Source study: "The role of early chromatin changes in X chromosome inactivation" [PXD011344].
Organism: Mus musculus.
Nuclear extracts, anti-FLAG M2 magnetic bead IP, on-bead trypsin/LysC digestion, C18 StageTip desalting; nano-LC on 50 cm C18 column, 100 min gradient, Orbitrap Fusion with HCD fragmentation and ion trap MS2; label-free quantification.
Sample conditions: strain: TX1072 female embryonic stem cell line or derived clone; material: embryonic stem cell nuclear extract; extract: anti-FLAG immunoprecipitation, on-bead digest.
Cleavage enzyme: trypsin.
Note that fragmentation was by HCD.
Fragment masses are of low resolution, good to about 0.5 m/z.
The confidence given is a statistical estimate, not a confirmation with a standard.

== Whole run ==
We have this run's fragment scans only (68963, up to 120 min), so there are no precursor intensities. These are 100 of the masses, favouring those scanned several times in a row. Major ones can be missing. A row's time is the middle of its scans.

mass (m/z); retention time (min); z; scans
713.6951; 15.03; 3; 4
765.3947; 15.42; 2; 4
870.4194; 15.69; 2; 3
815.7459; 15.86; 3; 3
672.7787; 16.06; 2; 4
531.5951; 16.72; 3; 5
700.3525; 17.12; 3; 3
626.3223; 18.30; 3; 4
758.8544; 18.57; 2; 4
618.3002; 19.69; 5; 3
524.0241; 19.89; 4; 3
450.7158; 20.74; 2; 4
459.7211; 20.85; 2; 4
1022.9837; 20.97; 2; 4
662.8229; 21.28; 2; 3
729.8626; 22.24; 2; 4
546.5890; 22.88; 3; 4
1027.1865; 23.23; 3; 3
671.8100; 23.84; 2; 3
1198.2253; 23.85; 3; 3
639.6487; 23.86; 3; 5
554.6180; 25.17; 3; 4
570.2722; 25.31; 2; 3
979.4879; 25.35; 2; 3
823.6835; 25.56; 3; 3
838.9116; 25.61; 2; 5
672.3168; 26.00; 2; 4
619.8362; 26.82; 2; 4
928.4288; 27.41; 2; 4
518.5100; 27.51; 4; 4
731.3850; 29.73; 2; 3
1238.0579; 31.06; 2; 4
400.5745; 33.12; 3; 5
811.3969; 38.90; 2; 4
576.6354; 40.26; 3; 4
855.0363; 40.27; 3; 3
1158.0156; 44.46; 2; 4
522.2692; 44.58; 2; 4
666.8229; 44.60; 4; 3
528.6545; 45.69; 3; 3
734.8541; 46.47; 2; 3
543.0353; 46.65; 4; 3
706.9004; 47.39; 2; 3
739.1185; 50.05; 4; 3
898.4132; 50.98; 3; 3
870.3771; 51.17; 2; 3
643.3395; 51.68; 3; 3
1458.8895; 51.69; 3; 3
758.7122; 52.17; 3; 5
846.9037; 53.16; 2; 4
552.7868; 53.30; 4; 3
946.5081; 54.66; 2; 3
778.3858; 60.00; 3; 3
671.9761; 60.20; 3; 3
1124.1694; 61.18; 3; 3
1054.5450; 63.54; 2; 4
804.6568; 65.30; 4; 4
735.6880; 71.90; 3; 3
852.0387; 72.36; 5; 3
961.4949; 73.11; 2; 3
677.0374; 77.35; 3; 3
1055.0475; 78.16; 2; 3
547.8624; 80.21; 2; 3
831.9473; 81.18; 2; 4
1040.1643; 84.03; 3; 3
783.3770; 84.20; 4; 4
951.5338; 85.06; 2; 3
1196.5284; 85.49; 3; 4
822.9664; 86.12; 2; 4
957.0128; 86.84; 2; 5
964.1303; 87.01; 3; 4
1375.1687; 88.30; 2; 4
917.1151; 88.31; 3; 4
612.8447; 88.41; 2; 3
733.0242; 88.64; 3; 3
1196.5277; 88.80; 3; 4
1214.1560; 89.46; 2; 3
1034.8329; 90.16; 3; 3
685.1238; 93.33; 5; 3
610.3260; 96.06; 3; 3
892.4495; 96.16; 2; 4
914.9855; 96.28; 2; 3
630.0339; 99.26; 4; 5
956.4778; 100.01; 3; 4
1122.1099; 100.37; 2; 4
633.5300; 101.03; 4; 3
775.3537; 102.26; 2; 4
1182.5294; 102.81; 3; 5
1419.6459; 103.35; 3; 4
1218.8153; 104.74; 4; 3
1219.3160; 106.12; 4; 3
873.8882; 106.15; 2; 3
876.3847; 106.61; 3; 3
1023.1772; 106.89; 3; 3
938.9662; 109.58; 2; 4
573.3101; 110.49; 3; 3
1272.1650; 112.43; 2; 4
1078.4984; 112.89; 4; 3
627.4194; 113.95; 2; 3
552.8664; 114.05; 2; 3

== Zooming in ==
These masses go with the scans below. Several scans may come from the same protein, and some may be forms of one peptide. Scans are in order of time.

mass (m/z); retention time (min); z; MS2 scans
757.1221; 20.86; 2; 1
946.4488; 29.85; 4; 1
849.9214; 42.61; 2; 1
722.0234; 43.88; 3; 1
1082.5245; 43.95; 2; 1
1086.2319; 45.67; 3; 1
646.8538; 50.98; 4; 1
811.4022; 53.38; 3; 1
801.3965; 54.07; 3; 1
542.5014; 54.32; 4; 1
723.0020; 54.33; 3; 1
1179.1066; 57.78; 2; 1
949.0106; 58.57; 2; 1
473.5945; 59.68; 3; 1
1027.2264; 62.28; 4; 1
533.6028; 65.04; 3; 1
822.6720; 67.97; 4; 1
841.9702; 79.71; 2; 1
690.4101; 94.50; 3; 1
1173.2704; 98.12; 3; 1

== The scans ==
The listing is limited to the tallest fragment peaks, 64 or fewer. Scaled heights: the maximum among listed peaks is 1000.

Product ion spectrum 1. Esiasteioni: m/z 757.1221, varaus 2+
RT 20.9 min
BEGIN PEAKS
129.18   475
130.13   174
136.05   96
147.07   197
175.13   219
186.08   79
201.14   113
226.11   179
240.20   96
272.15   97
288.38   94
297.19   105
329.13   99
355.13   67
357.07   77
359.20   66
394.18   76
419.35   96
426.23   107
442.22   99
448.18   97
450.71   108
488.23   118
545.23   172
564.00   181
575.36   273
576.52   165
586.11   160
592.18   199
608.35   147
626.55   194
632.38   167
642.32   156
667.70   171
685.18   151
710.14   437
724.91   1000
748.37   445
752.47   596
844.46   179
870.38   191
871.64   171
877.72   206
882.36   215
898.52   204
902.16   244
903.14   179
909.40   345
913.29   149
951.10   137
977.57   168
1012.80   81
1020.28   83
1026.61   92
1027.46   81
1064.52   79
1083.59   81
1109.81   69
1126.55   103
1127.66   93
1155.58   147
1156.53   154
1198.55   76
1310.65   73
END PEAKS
What each peak is: nothing assigned
Peptide call: no confident match

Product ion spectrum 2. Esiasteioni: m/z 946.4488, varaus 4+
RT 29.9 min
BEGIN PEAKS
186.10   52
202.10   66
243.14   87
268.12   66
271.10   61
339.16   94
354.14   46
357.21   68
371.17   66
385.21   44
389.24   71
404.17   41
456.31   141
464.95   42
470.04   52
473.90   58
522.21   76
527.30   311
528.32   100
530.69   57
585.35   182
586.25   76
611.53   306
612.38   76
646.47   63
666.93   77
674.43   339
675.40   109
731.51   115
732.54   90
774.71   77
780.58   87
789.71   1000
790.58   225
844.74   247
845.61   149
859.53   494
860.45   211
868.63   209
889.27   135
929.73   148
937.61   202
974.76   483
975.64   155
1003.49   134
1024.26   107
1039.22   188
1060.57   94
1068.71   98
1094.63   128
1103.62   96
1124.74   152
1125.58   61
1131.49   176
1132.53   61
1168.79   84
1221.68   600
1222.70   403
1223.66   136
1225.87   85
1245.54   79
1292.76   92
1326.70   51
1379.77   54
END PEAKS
What each peak is: 389.24 = y3+, 585.35 = y5+, 1221.68 = y11+, 611.53 = y11++, 1292.76 = y12+, 1379.77 = y13+, 789.71 = y15++, 889.27 = y17++, 974.76 = y19++, 1024.26 = y20++, 1225.87 = y24++, 271.10 = b2+, 385.21 = b3+, 456.31 = b4+, 527.30 = b5+, 674.43 = b6+, 731.51 = b7+, 859.53 = b8+, 473.90 = b9++, 1060.57 = b11+, 530.69 = b11++, 1131.49 = b12+, 666.93 = b14++, 868.63 = b18++, 1039.22 = b22++, 371.17 = y3-H2O+, 937.61 = b20-H2O++, 243.14 = a2+, 357.21 = a3+, 646.47 = a6+, 1003.49 = b10+ or b21++, 1124.74 = y10+ or y22++, 528.32 = b5+ iso1, 586.25 = y5+ iso1, 675.40 = b6+ iso1, 860.45 = b8+ iso1, 1132.53 = b12+ iso1, 1222.70 = y11+ iso1
Peptide call: NRNAAFGQSGGANSDSNSVGNAQPTSAPSVESHPVLEK with an M+1 precursor (confidence 30%); alternatively NRNAAFGQSGGANSDSNSVGN[+0.9840]AQPTSAPSVESHPVLEK (confidence 20%); alternatively NRNAAFGQSGGANSDSNSVGNAQ[+0.9840]PTSAPSVESHPVLEK (confidence 15%); alternatively NRNAAFGQSGGANSDSN[+0.9840]SVGNAQPTSAPSVESHPVLEK (confidence 15%)

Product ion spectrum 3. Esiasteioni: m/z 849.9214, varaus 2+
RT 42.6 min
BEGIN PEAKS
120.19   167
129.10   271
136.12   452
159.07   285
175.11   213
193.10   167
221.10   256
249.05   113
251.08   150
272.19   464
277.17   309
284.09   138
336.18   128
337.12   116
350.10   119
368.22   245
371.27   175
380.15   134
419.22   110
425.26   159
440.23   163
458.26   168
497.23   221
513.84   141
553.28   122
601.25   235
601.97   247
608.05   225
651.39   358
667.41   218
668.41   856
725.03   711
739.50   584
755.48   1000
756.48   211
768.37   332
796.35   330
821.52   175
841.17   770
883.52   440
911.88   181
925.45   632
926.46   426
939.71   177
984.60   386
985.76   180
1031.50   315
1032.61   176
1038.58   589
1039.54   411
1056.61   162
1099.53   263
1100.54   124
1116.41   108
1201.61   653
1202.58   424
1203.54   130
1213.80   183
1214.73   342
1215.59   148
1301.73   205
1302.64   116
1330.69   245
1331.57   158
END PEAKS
What each peak is: 175.11 = y1+, 272.19 = y2+, 371.27 = y3+, 458.26 = y4+, 668.41 = y6+, 755.48 = y7+, 883.52 = y8+, 984.60 = y9+, 1099.53 = y10+, 1214.73 = y11+, 608.05 = y11++, 1301.73 = y12+, 725.03 = y13++, 768.37 = y14++, 251.08 = b2+, 1031.50 = b9+, 440.23 = y4-H2O+, 553.28 = y5-H2O+, 380.15 = b3-H2O+, 651.39 = y12++ or y6-NH3+, 841.17 = p-H2O++, 120.19 = immonium F, 756.48 = y7+ iso1, 985.76 = y9+ iso1, 1032.61 = b9+ iso1, 1100.54 = y10+ iso1, 1215.59 = y11+ iso1, 1302.64 = y12+ iso1
Peptide call: YSFSDDTKSPLSVPR (confidence 99%)

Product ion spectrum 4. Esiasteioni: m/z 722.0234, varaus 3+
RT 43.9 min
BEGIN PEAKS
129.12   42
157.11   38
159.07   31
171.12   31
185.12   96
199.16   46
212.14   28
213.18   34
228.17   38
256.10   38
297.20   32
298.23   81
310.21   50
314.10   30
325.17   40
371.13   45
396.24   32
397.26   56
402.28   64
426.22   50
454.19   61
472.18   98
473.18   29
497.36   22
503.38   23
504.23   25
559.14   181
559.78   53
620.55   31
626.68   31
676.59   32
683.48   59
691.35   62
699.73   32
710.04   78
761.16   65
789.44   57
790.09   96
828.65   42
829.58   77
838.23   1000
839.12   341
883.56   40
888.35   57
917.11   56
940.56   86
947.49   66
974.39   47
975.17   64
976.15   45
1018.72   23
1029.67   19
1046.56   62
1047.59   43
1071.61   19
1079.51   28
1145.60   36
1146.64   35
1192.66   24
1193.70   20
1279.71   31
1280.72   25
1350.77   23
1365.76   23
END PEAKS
What each peak is: 310.21 = y2+, 212.14 = y3++, 1079.51 = y8+, 1192.66 = y9+, 1279.71 = y10+, 1350.77 = y11+, 761.16 = y13++, 789.44 = y14++, 838.23 = y15++, 917.11 = y17++, 974.39 = y18++, 129.12 = y1-H2O+, 199.16 = b2-H2O+, 314.10 = b3-H2O+, 371.13 = b4-H2O+, 472.18 = b5-H2O+, 559.14 = y15+++ or a6+, 473.18 = b5-H2O+ iso1, 1193.70 = y9+ iso1, 1280.72 = y10+ iso1
Peptide call: ESDGTPGGLASLENERQIYK (confidence 99%)

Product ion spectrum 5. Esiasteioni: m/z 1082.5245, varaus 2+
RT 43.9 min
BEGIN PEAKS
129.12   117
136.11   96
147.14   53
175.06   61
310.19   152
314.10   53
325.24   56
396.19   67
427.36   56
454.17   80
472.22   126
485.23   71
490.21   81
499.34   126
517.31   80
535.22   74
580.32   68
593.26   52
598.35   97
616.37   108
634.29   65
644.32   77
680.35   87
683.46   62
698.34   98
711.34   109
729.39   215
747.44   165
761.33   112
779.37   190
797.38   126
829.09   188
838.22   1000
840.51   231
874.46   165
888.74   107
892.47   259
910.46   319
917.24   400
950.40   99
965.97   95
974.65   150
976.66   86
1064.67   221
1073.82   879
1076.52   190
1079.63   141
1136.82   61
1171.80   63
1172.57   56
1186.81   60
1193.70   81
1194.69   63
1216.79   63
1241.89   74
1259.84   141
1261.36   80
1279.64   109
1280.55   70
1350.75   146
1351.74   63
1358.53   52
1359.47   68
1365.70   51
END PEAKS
Same neutral mass as scan 4, in a different charge state and at about the same time. Shared peaks include scan 4's y2+, y8+, y10+, y11+, y13++, y15++, y17++ and y18++.
What each peak is: 147.14 = y1+, 310.19 = y2+, 950.40 = y7+, 1079.63 = y8+, 1279.64 = y10+, 1350.75 = y11+, 761.33 = y13++, 838.22 = y15++, 888.74 = y16++, 917.24 = y17++, 974.65 = y18++, 490.21 = b5+, 644.32 = b7+, 129.12 = y1-H2O+, 829.09 = y15-H2O++, 314.10 = b3-H2O+, 472.22 = b5-H2O+, 683.46 = b8-H2O+, 616.37 = a7+, 1073.82 = p-H2O++, 136.11 = immonium Y, 1280.55 = y10+ iso1, 1351.74 = y11+ iso1
Peptide call: ESDGTPGGLASLENERQIYK (confidence 99%)

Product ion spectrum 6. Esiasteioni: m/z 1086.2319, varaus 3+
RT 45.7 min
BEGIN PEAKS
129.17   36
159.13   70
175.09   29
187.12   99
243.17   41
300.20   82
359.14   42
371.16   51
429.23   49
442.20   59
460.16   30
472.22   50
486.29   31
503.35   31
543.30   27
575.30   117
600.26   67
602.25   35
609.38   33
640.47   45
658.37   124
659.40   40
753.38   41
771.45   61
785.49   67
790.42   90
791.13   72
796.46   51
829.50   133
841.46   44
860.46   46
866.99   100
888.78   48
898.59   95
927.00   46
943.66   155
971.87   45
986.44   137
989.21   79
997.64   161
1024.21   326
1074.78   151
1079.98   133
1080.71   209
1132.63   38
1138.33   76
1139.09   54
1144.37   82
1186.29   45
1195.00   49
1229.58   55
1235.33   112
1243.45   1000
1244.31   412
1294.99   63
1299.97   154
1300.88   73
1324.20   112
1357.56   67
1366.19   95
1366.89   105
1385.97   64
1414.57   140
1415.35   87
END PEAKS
What each peak is: 175.09 = y1+, 359.14 = y3+, 575.30 = y5+, 460.16 = y8++, 796.46 = y15++, 860.46 = y16++, 989.21 = y19++, 1138.33 = y22++, 1243.45 = y24++, 829.50 = y24+++, 1299.97 = y25++, 866.99 = y25+++, 1385.97 = y27++, 1414.57 = y28++, 986.44 = y29+++, 1024.21 = y30+++, 187.12 = b2+, 300.20 = b3+, 429.23 = b4+, 486.29 = b5+, 543.30 = b6+, 658.37 = b7+, 771.45 = b8+, 1366.89 = b14+, 753.38 = b8-H2O+, 159.13 = a2+, 1079.98 = p-H2O+++, 659.40 = b7+ iso1
Peptide call: SVLEGGDIPLQGLSGLKRPSSSASTKDSESPR with an M+1 precursor (confidence 75%); alternatively SVLEGGDIPLQ[+0.9840]GLSGLKRPSSSASTKDSESPR (confidence 5%)

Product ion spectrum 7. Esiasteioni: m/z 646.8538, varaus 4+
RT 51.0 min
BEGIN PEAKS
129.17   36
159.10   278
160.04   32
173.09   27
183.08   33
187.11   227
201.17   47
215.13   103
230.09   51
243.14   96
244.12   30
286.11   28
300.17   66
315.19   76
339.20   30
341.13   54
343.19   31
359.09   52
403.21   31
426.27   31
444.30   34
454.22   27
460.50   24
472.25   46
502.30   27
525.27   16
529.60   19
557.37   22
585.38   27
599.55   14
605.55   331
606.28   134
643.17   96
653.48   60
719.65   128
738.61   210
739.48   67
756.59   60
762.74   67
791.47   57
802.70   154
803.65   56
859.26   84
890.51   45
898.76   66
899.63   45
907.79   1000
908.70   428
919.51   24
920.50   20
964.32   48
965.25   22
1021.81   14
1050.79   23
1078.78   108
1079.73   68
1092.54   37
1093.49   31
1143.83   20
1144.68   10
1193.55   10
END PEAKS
What each peak is: 653.48 = y13++, 738.61 = y15++, 802.70 = y16++, 859.26 = y17++, 907.79 = y18++, 605.55 = y18+++, 964.32 = y19++, 643.17 = y19+++, 1078.78 = y22++, 719.65 = y22+++, 187.11 = b2+, 300.17 = b3+, 215.13 = b4++, 129.17 = y1-H2O+, 230.09 = y2-H2O+, 1092.54 = b11-NH3+, 159.10 = a2+, 1093.49 = b11-NH3+ iso1
Peptide call: SVLEGGDIPLQGLSGLKRPSSSASTK (confidence 90%)

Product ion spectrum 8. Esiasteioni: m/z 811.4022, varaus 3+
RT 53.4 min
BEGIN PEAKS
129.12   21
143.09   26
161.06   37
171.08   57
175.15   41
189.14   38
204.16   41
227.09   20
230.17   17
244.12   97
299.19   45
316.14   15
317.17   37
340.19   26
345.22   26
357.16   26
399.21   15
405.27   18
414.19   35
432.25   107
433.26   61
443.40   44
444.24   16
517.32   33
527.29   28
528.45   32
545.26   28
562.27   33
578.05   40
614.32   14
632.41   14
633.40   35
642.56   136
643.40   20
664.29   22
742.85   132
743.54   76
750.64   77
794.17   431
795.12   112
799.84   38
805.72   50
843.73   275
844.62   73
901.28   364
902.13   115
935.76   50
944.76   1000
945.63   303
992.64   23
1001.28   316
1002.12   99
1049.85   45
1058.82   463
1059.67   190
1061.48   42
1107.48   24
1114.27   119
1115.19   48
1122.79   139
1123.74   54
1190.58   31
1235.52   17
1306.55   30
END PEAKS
What each peak is: 175.15 = y1+, 405.27 = y3+, 443.40 = y7++, 578.05 = y10++, 642.56 = y11++, 750.64 = y13++, 794.17 = y14++, 843.73 = y15++, 901.28 = y16++, 944.76 = y17++, 1001.28 = y18++, 1058.82 = y19++, 1122.79 = y20++, 189.14 = b2+, 317.17 = b3+, 432.25 = b4+, 545.26 = b5+, 633.40 = y11-H2O++, 742.85 = y20-H2O+++, 171.08 = b2-H2O+, 299.19 = b3-H2O+, 414.19 = b4-H2O+, 527.29 = b5-H2O+, 161.06 = a2+
Peptide call: STQDLSDVSTDEVGIPLRNTER (confidence 99%)

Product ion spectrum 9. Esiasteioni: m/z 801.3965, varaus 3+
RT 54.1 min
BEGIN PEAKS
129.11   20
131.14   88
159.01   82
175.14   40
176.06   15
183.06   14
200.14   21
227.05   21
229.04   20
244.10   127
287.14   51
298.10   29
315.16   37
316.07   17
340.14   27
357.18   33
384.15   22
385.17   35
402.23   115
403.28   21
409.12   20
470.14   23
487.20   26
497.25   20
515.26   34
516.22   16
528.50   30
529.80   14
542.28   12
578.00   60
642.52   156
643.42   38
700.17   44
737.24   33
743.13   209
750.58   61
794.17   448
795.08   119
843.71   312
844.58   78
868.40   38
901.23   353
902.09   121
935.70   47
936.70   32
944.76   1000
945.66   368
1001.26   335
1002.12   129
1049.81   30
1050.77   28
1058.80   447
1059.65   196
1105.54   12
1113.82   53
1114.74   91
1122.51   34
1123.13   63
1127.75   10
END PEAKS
What each peak is: 175.14 = y1+, 528.50 = y9++, 578.00 = y10++, 642.52 = y11++, 794.17 = y14++, 843.71 = y15++, 901.23 = y16++, 944.76 = y17++, 1001.26 = y18++, 1058.80 = y19++, 1122.51 = y20++, 159.01 = b2+, 402.23 = b4+, 515.26 = b5+, 1114.74 = b21++, 868.40 = y7-NH3+, 384.15 = b4-H2O+, 385.17 = b4-NH3+, 131.14 = a2+, 487.20 = a5+, 743.13 = y20-H2O+++ or y20-NH3+++, 403.28 = b4+ iso1, 516.22 = b5+ iso1
Peptide call: SAQDLSDVSTDEVGIPLRNTER (confidence 99%)

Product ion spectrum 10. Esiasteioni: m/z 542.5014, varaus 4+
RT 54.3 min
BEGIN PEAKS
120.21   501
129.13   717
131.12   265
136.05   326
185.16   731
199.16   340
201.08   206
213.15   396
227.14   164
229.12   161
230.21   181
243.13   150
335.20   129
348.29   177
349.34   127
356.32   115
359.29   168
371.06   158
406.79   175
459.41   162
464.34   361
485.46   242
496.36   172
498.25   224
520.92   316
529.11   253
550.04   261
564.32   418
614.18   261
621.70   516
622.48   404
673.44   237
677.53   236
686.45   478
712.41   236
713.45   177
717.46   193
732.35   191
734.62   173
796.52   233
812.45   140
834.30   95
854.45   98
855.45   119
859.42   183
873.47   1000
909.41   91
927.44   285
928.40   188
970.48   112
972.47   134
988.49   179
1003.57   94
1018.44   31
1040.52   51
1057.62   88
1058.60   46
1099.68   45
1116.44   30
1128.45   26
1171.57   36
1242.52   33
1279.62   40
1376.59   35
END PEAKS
What each peak is: 335.20 = y3+, 498.25 = y4+, 812.45 = y7+, 406.79 = y7++, 927.44 = y8+, 464.34 = y8++, 1242.52 = y11+, 621.70 = y11++, 686.45 = y12++, 1018.44 = y17++, 796.52 = b6+, 909.41 = y8-H2O+, 677.53 = y12-H2O++, 243.13 = b2-NH3+, 520.92 = y9++ or b8++, 564.32 = y10++ or b9++, 120.21 = immonium F, 136.05 = immonium Y, 928.40 = y8+ iso1
Peptide call: MKELFFEDSIDDAKYCGR (confidence 99%)

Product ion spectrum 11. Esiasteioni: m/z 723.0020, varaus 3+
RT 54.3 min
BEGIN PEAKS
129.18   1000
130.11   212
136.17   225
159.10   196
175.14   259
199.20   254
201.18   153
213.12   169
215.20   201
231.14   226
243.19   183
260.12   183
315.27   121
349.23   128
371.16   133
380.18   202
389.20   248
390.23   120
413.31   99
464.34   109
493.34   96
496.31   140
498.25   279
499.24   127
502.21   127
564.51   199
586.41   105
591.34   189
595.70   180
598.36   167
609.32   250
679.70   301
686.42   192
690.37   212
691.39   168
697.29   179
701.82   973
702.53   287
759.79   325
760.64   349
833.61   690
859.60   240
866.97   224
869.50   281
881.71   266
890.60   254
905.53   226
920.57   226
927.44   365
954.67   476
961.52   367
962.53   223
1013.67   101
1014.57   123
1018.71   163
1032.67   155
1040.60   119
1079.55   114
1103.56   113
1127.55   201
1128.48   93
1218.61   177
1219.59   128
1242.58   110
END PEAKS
The same neutral mass as scan 10, in a different charge state and at about the same time. Recurring here: scan 10's y4+, y8+, y8++, y11+, y12++ and y17++.
What each peak is: 175.14 = y1+, 498.25 = y4+, 697.29 = y6+, 349.23 = y6++, 927.44 = y8+, 464.34 = y8++, 1242.58 = y11+, 686.42 = y12++, 759.79 = y13++, 833.61 = y14++, 954.67 = y16++, 1018.71 = y17++, 679.70 = y17+++, 260.12 = b2+, 389.20 = b3+, 502.21 = b4+, 215.20 = y2-NH3+, 609.32 = y5-NH3+, 243.19 = b2-NH3+, 564.51 = y10++ or b9++, 1040.60 = y9+ or b8+, 1127.55 = y10+ or b9+, 136.17 = immonium Y, 499.24 = y4+ iso1
Peptide call: MKELFFEDSIDDAKYCGR (confidence 99%)

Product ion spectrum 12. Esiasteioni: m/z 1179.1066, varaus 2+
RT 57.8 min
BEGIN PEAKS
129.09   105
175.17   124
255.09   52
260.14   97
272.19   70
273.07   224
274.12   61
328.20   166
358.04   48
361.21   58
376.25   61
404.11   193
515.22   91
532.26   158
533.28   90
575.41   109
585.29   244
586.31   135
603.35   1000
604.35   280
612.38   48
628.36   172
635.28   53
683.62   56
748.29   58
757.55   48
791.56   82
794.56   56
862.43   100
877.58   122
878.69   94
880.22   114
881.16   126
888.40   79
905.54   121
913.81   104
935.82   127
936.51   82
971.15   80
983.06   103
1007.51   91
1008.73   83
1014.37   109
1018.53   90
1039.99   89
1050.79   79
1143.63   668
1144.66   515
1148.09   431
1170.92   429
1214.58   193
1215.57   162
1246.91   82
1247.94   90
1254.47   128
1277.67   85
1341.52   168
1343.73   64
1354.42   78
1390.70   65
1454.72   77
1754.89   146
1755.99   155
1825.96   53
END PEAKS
What each peak is: 175.17 = y1+, 635.28 = y5+, 862.43 = y7+, 1143.63 = y10+, 1343.73 = y12+, 1754.89 = y16+, 1825.96 = y17+, 913.81 = y17++, 273.07 = b3+, 404.11 = b4+, 532.26 = b5+, 603.35 = b6+, 757.55 = b8+, 1014.37 = b10+, 1214.58 = b12+, 983.06 = b19++, 1018.53 = b20++, 1454.72 = y13-NH3+, 255.09 = b3-H2O+, 515.22 = b5-NH3+, 585.29 = b6-H2O+, 575.41 = a6+, 1170.92 = p-NH3++, 604.35 = b6+ iso1, 1144.66 = y10+ iso1, 1215.57 = b12+ iso1, 1755.99 = y16+ iso1
Peptide call: ASNMKAPGEQTVPALNLQNAFR (confidence 99%)

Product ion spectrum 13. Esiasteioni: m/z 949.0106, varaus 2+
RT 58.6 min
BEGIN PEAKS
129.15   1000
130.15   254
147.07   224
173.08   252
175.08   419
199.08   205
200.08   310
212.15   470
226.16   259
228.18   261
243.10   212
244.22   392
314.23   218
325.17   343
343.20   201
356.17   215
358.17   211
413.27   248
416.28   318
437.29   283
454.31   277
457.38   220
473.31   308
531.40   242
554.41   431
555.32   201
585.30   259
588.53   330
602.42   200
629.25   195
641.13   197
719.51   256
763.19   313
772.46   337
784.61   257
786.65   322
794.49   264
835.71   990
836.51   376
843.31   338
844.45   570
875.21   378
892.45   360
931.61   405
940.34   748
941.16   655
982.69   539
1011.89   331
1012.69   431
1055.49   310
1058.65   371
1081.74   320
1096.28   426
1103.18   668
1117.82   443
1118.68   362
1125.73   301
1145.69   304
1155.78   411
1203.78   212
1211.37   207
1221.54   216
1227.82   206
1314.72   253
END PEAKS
What each peak is: 175.08 = y1+, 416.28 = y3+, 531.40 = y4+, 772.46 = y6+, 1314.72 = y11+, 835.71 = y15++, 228.18 = b2+, 356.17 = b3+, 413.27 = b4+, 1125.73 = b11+, 200.08 = a2+, 940.34 = p-H2O++
Peptide call: NLKGGLQEVADQLDLQR (confidence 99%)

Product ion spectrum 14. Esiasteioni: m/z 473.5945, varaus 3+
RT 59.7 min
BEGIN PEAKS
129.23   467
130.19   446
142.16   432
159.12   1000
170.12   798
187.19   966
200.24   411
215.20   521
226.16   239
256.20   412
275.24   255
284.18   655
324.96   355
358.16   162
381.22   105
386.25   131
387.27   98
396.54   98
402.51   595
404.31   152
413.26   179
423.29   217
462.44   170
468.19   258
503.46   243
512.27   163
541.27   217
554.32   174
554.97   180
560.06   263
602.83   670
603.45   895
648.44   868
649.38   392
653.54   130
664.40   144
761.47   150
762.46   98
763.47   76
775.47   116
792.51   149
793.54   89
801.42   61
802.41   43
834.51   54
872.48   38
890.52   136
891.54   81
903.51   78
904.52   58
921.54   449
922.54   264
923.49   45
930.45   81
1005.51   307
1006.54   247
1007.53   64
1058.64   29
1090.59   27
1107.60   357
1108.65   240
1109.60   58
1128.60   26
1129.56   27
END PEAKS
What each peak is: 275.24 = y2+, 404.31 = y3+, 664.40 = y5+, 792.51 = y6+, 921.54 = y7+, 1107.60 = y8+, 554.32 = y8++, 602.83 = y9++, 402.51 = y9+++, 653.54 = y10++, 215.20 = b2+, 386.25 = y3-H2O+, 775.47 = y6-NH3+, 903.51 = y7-H2O+, 1090.59 = y8-NH3+, 187.19 = a2+, 284.18 = a3+, 159.12 = immonium W, 793.54 = y6+ iso1, 922.54 = y7+ iso1, 1108.65 = y8+ iso1
Peptide call: LTPWEQFLEKK (confidence 99%)

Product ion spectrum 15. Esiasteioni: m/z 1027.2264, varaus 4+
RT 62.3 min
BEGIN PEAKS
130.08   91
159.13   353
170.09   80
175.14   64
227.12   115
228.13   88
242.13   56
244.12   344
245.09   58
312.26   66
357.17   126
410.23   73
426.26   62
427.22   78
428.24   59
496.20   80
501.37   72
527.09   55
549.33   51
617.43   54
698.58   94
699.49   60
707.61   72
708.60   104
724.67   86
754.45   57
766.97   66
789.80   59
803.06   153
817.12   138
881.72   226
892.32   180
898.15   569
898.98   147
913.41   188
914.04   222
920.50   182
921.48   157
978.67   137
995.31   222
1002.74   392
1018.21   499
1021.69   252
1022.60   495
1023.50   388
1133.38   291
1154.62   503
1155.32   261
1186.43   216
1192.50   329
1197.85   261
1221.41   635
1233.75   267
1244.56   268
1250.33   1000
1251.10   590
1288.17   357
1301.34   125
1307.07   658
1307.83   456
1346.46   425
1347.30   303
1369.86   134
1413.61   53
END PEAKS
What each peak is: 175.14 = y1+, 549.33 = y5+, 1002.74 = y9+, 881.72 = y16++, 1133.38 = y20++, 1346.46 = y24++, 898.15 = y24+++, 1154.62 = y31+++, 1250.33 = y34+++, 1307.07 = y36+++, 244.12 = b2+, 357.17 = b3+, 1413.61 = b13+, 707.61 = b13++, 920.50 = b17++, 426.26 = b4-H2O+, 1197.85 = y21++ or b11+, 1022.60 = p-H2O++++, 159.13 = immonium W
Peptide call: WGLSSLSQNHSSEPEAENFNQESEGRNSGPWLSSSLR with an M+2 precursor (confidence 60%); alternatively WGLSSLSQNHSSEPEAEN[+0.9840]FNQESEGRNSGPWLSSSLR with an M+1 precursor (confidence 10%); alternatively WGLSSLSQNHSSEPEAENFN[+0.9840]QESEGRNSGPWLSSSLR with an M+1 precursor (confidence 10%); alternatively WGLSSLSQNHSSEPEAENFNQESEGRN[+0.9840]SGPWLSSSLR with an M+1 precursor (confidence 5%)
The 1 Da shift has two readings: isotope or deamidation.

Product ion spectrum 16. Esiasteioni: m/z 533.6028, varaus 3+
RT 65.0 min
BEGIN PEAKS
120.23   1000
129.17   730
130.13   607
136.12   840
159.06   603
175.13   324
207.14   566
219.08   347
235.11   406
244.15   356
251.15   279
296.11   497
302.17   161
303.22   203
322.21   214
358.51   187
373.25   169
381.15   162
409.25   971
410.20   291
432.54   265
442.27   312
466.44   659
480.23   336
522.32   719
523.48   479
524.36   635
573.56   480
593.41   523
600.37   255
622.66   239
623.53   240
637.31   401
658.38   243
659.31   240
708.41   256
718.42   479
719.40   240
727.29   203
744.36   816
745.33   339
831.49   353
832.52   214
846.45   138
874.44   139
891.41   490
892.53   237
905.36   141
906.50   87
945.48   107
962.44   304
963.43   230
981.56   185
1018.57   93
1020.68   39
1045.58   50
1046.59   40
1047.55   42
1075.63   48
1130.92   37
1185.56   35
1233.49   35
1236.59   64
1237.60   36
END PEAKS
What each peak is: 524.36 = y5+, 637.31 = y6+, 708.41 = y7+, 251.15 = b4++, 744.36 = b6+, 891.41 = b7+, 962.44 = b8+, 1075.63 = b9+, 1233.49 = b11+, 1047.55 = a9+, 120.23 = immonium F, 159.06 = immonium W, 745.33 = b6+ iso1, 892.53 = b7+ iso1, 963.43 = b8+ iso1
Peptide call: KNEEGWFALSAHIP (confidence 99%)

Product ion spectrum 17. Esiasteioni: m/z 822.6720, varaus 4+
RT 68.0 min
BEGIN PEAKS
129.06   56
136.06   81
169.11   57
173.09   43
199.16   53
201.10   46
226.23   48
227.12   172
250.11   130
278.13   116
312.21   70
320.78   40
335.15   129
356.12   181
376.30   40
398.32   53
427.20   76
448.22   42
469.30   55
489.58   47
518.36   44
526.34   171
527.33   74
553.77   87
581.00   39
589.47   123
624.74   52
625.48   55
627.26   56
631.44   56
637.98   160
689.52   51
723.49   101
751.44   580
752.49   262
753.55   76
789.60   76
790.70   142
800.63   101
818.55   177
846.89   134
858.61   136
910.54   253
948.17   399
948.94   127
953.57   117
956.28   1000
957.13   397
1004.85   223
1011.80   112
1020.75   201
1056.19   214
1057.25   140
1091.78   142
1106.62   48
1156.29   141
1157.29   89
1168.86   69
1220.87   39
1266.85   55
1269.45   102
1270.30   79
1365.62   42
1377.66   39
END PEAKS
What each peak is: 518.36 = y4+, 631.44 = y5+, 858.61 = y7+, 1365.62 = y12+, 800.63 = y14++, 956.28 = y17++, 637.98 = y17+++, 1020.75 = y18++, 1056.19 = y19++, 1091.78 = y20++, 1156.29 = y21++, 1220.87 = y22++, 1269.45 = y23++, 846.89 = y23+++, 398.32 = b3+, 469.30 = b4+, 526.34 = b5+, 312.21 = b6++, 751.44 = b7+, 376.30 = b7++, 489.58 = b9++, 1106.62 = b10+, 553.77 = b10++, 589.47 = b11++, 1377.66 = b13+, 689.52 = b13++, 723.49 = a7+, 818.55 = p-H2O++++, 136.06 = immonium Y, 527.33 = b5+ iso1, 752.49 = b7+ iso1
Peptide call: RIQAGPQPEEAAEPVDFSSSYLGQVLNTRK (confidence 99%)

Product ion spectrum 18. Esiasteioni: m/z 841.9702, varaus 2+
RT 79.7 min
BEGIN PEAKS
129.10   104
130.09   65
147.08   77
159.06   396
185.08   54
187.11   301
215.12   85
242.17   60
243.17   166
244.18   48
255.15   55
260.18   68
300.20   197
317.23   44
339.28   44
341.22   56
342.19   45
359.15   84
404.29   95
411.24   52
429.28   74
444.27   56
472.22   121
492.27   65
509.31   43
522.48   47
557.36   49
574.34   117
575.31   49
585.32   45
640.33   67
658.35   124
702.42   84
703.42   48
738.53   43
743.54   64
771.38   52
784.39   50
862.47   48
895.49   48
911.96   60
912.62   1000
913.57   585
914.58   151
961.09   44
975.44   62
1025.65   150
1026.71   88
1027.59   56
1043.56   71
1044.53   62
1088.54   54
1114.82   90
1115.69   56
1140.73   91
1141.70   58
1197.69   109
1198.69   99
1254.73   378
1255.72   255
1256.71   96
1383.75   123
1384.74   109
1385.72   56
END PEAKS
What each peak is: 147.08 = y1+, 260.18 = y2+, 317.23 = y3+, 404.29 = y4+, 574.34 = y6+, 702.42 = y7+, 912.62 = y9+, 1025.65 = y10+, 1140.73 = y11+, 1197.69 = y12+, 1254.73 = y13+, 1383.75 = y14+, 187.11 = b2+, 300.20 = b3+, 429.28 = b4+, 658.35 = b7+, 771.38 = b8+, 129.10 = y1-H2O+, 242.17 = y2-H2O+, 243.17 = y2-NH3+, 557.36 = y6-NH3+, 895.49 = y9-NH3+, 411.24 = b4-H2O+, 640.33 = b7-H2O+, 159.06 = a2+, 575.31 = y6+ iso1, 703.42 = y7+ iso1, 913.57 = y9+ iso1, 1026.71 = y10+ iso1, 1141.70 = y11+ iso1, 1198.69 = y12+ iso1, 1255.72 = y13+ iso1, 1384.74 = y14+ iso1
Peptide call: SVLEGGDIPLQGLSGLK (confidence 99%)

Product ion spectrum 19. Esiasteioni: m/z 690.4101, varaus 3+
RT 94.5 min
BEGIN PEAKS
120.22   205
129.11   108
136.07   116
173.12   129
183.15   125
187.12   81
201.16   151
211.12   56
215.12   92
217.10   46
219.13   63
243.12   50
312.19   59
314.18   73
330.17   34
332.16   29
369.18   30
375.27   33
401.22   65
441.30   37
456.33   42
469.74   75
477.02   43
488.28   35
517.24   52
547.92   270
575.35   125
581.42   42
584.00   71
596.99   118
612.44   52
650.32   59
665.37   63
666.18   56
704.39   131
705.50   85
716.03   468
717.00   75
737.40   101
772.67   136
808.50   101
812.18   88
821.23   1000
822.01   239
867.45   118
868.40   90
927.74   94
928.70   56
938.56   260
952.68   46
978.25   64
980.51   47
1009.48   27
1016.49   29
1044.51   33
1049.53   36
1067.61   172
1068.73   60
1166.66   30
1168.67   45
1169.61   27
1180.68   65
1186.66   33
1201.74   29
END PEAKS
What each peak is: 456.33 = y4+, 612.44 = y5+, 952.68 = y8+, 477.02 = y8++, 1067.61 = y9+, 1166.66 = y10+, 584.00 = y10++, 716.03 = y12++, 772.67 = y13++, 821.23 = y14++, 547.92 = y14+++, 596.99 = y15+++, 215.12 = b4++, 129.11 = y1-H2O+, 812.18 = y14-H2O++, 401.22 = a4+, 575.35 = y10-NH3++ or y10-H2O++, 120.22 = immonium F, 136.07 = immonium Y, 1068.73 = y9+ iso1
Peptide call: [-17.0265]-QGIFPITYVDVLKRPLVK (confidence 99%)

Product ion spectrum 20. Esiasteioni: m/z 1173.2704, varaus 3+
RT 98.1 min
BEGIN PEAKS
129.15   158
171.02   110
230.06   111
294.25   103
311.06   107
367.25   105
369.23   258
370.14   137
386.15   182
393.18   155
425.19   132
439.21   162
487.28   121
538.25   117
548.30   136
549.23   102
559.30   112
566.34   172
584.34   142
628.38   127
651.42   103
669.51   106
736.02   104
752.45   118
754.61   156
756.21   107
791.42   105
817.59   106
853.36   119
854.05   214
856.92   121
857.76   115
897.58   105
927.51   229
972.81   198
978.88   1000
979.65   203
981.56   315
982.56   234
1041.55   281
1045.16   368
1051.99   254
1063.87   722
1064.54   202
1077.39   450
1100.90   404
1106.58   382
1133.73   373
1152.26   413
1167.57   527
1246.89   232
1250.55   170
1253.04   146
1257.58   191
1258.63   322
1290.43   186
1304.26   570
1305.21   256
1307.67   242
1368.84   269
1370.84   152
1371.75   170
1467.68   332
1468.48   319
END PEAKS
What each peak is: nothing assigned
Peptide call: no confident match

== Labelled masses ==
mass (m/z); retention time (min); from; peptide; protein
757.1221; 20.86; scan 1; unassigned; -
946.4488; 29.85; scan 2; NRNAAFGQSGGANSDSNSVGNAQPTSAPSVESHPVLEK with an M+1 precursor (modification uncertain); Ythdf1
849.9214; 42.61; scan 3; YSFSDDTKSPLSVPR; Sorbs1
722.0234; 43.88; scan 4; ESDGTPGGLASLENERQIYK; Sorbs1
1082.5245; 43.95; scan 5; ESDGTPGGLASLENERQIYK; Sorbs1
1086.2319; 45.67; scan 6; SVLEGGDIPLQGLSGLKRPSSSASTKDSESPR with an M+1 precursor (modification uncertain); a variant or close relative of Sorbs1
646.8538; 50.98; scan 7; SVLEGGDIPLQGLSGLKRPSSSASTK; Sorbs1
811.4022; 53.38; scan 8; STQDLSDVSTDEVGIPLRNTER; a variant or close relative of Sorbs1
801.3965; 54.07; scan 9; SAQDLSDVSTDEVGIPLRNTER; Sorbs1
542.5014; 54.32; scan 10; MKELFFEDSIDDAKYCGR; Cnot8
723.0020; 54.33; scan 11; MKELFFEDSIDDAKYCGR; Cnot8
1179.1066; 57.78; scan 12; ASNMKAPGEQTVPALNLQNAFR; Supt16h
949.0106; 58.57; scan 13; NLKGGLQEVADQLDLQR; Cnot8
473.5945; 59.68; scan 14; LTPWEQFLEKK; Esf1
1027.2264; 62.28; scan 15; WGLSSLSQNHSSEPEAENFNQESEGRNSGPWLSSSLR with an M+2 precursor (uncertain); Marchf7
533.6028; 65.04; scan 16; KNEEGWFALSAHIP; Spice1
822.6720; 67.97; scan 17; RIQAGPQPEEAAEPVDFSSSYLGQVLNTRK; Spice1
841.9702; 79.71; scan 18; SVLEGGDIPLQGLSGLK; Sorbs1
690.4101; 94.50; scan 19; [-17.0265]-QGIFPITYVDVLKRPLVK; Sorbs1
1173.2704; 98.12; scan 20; unassigned; -

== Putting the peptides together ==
- Scans 3, 4, 5, 6, 7, 8, 9, 18 and 19: 8 peptides of Sorbin and SH3 domain-containing protein 1 (Sorbs1, Q62417) or of its close relatives.
- Scans 10, 11 and 13: 2 peptides of CCR4-NOT transcription complex subunit 8 (Cnot8, Q9D8X5). These scans cover residues 204-220 and 241-258 of its 292 residues.
- Scans 16 and 17: 2 peptides of Spindle and centriole-associated protein 1 (Spice1, Q8C804). These scans cover residues 262-291 and 847-860 of its 860 residues.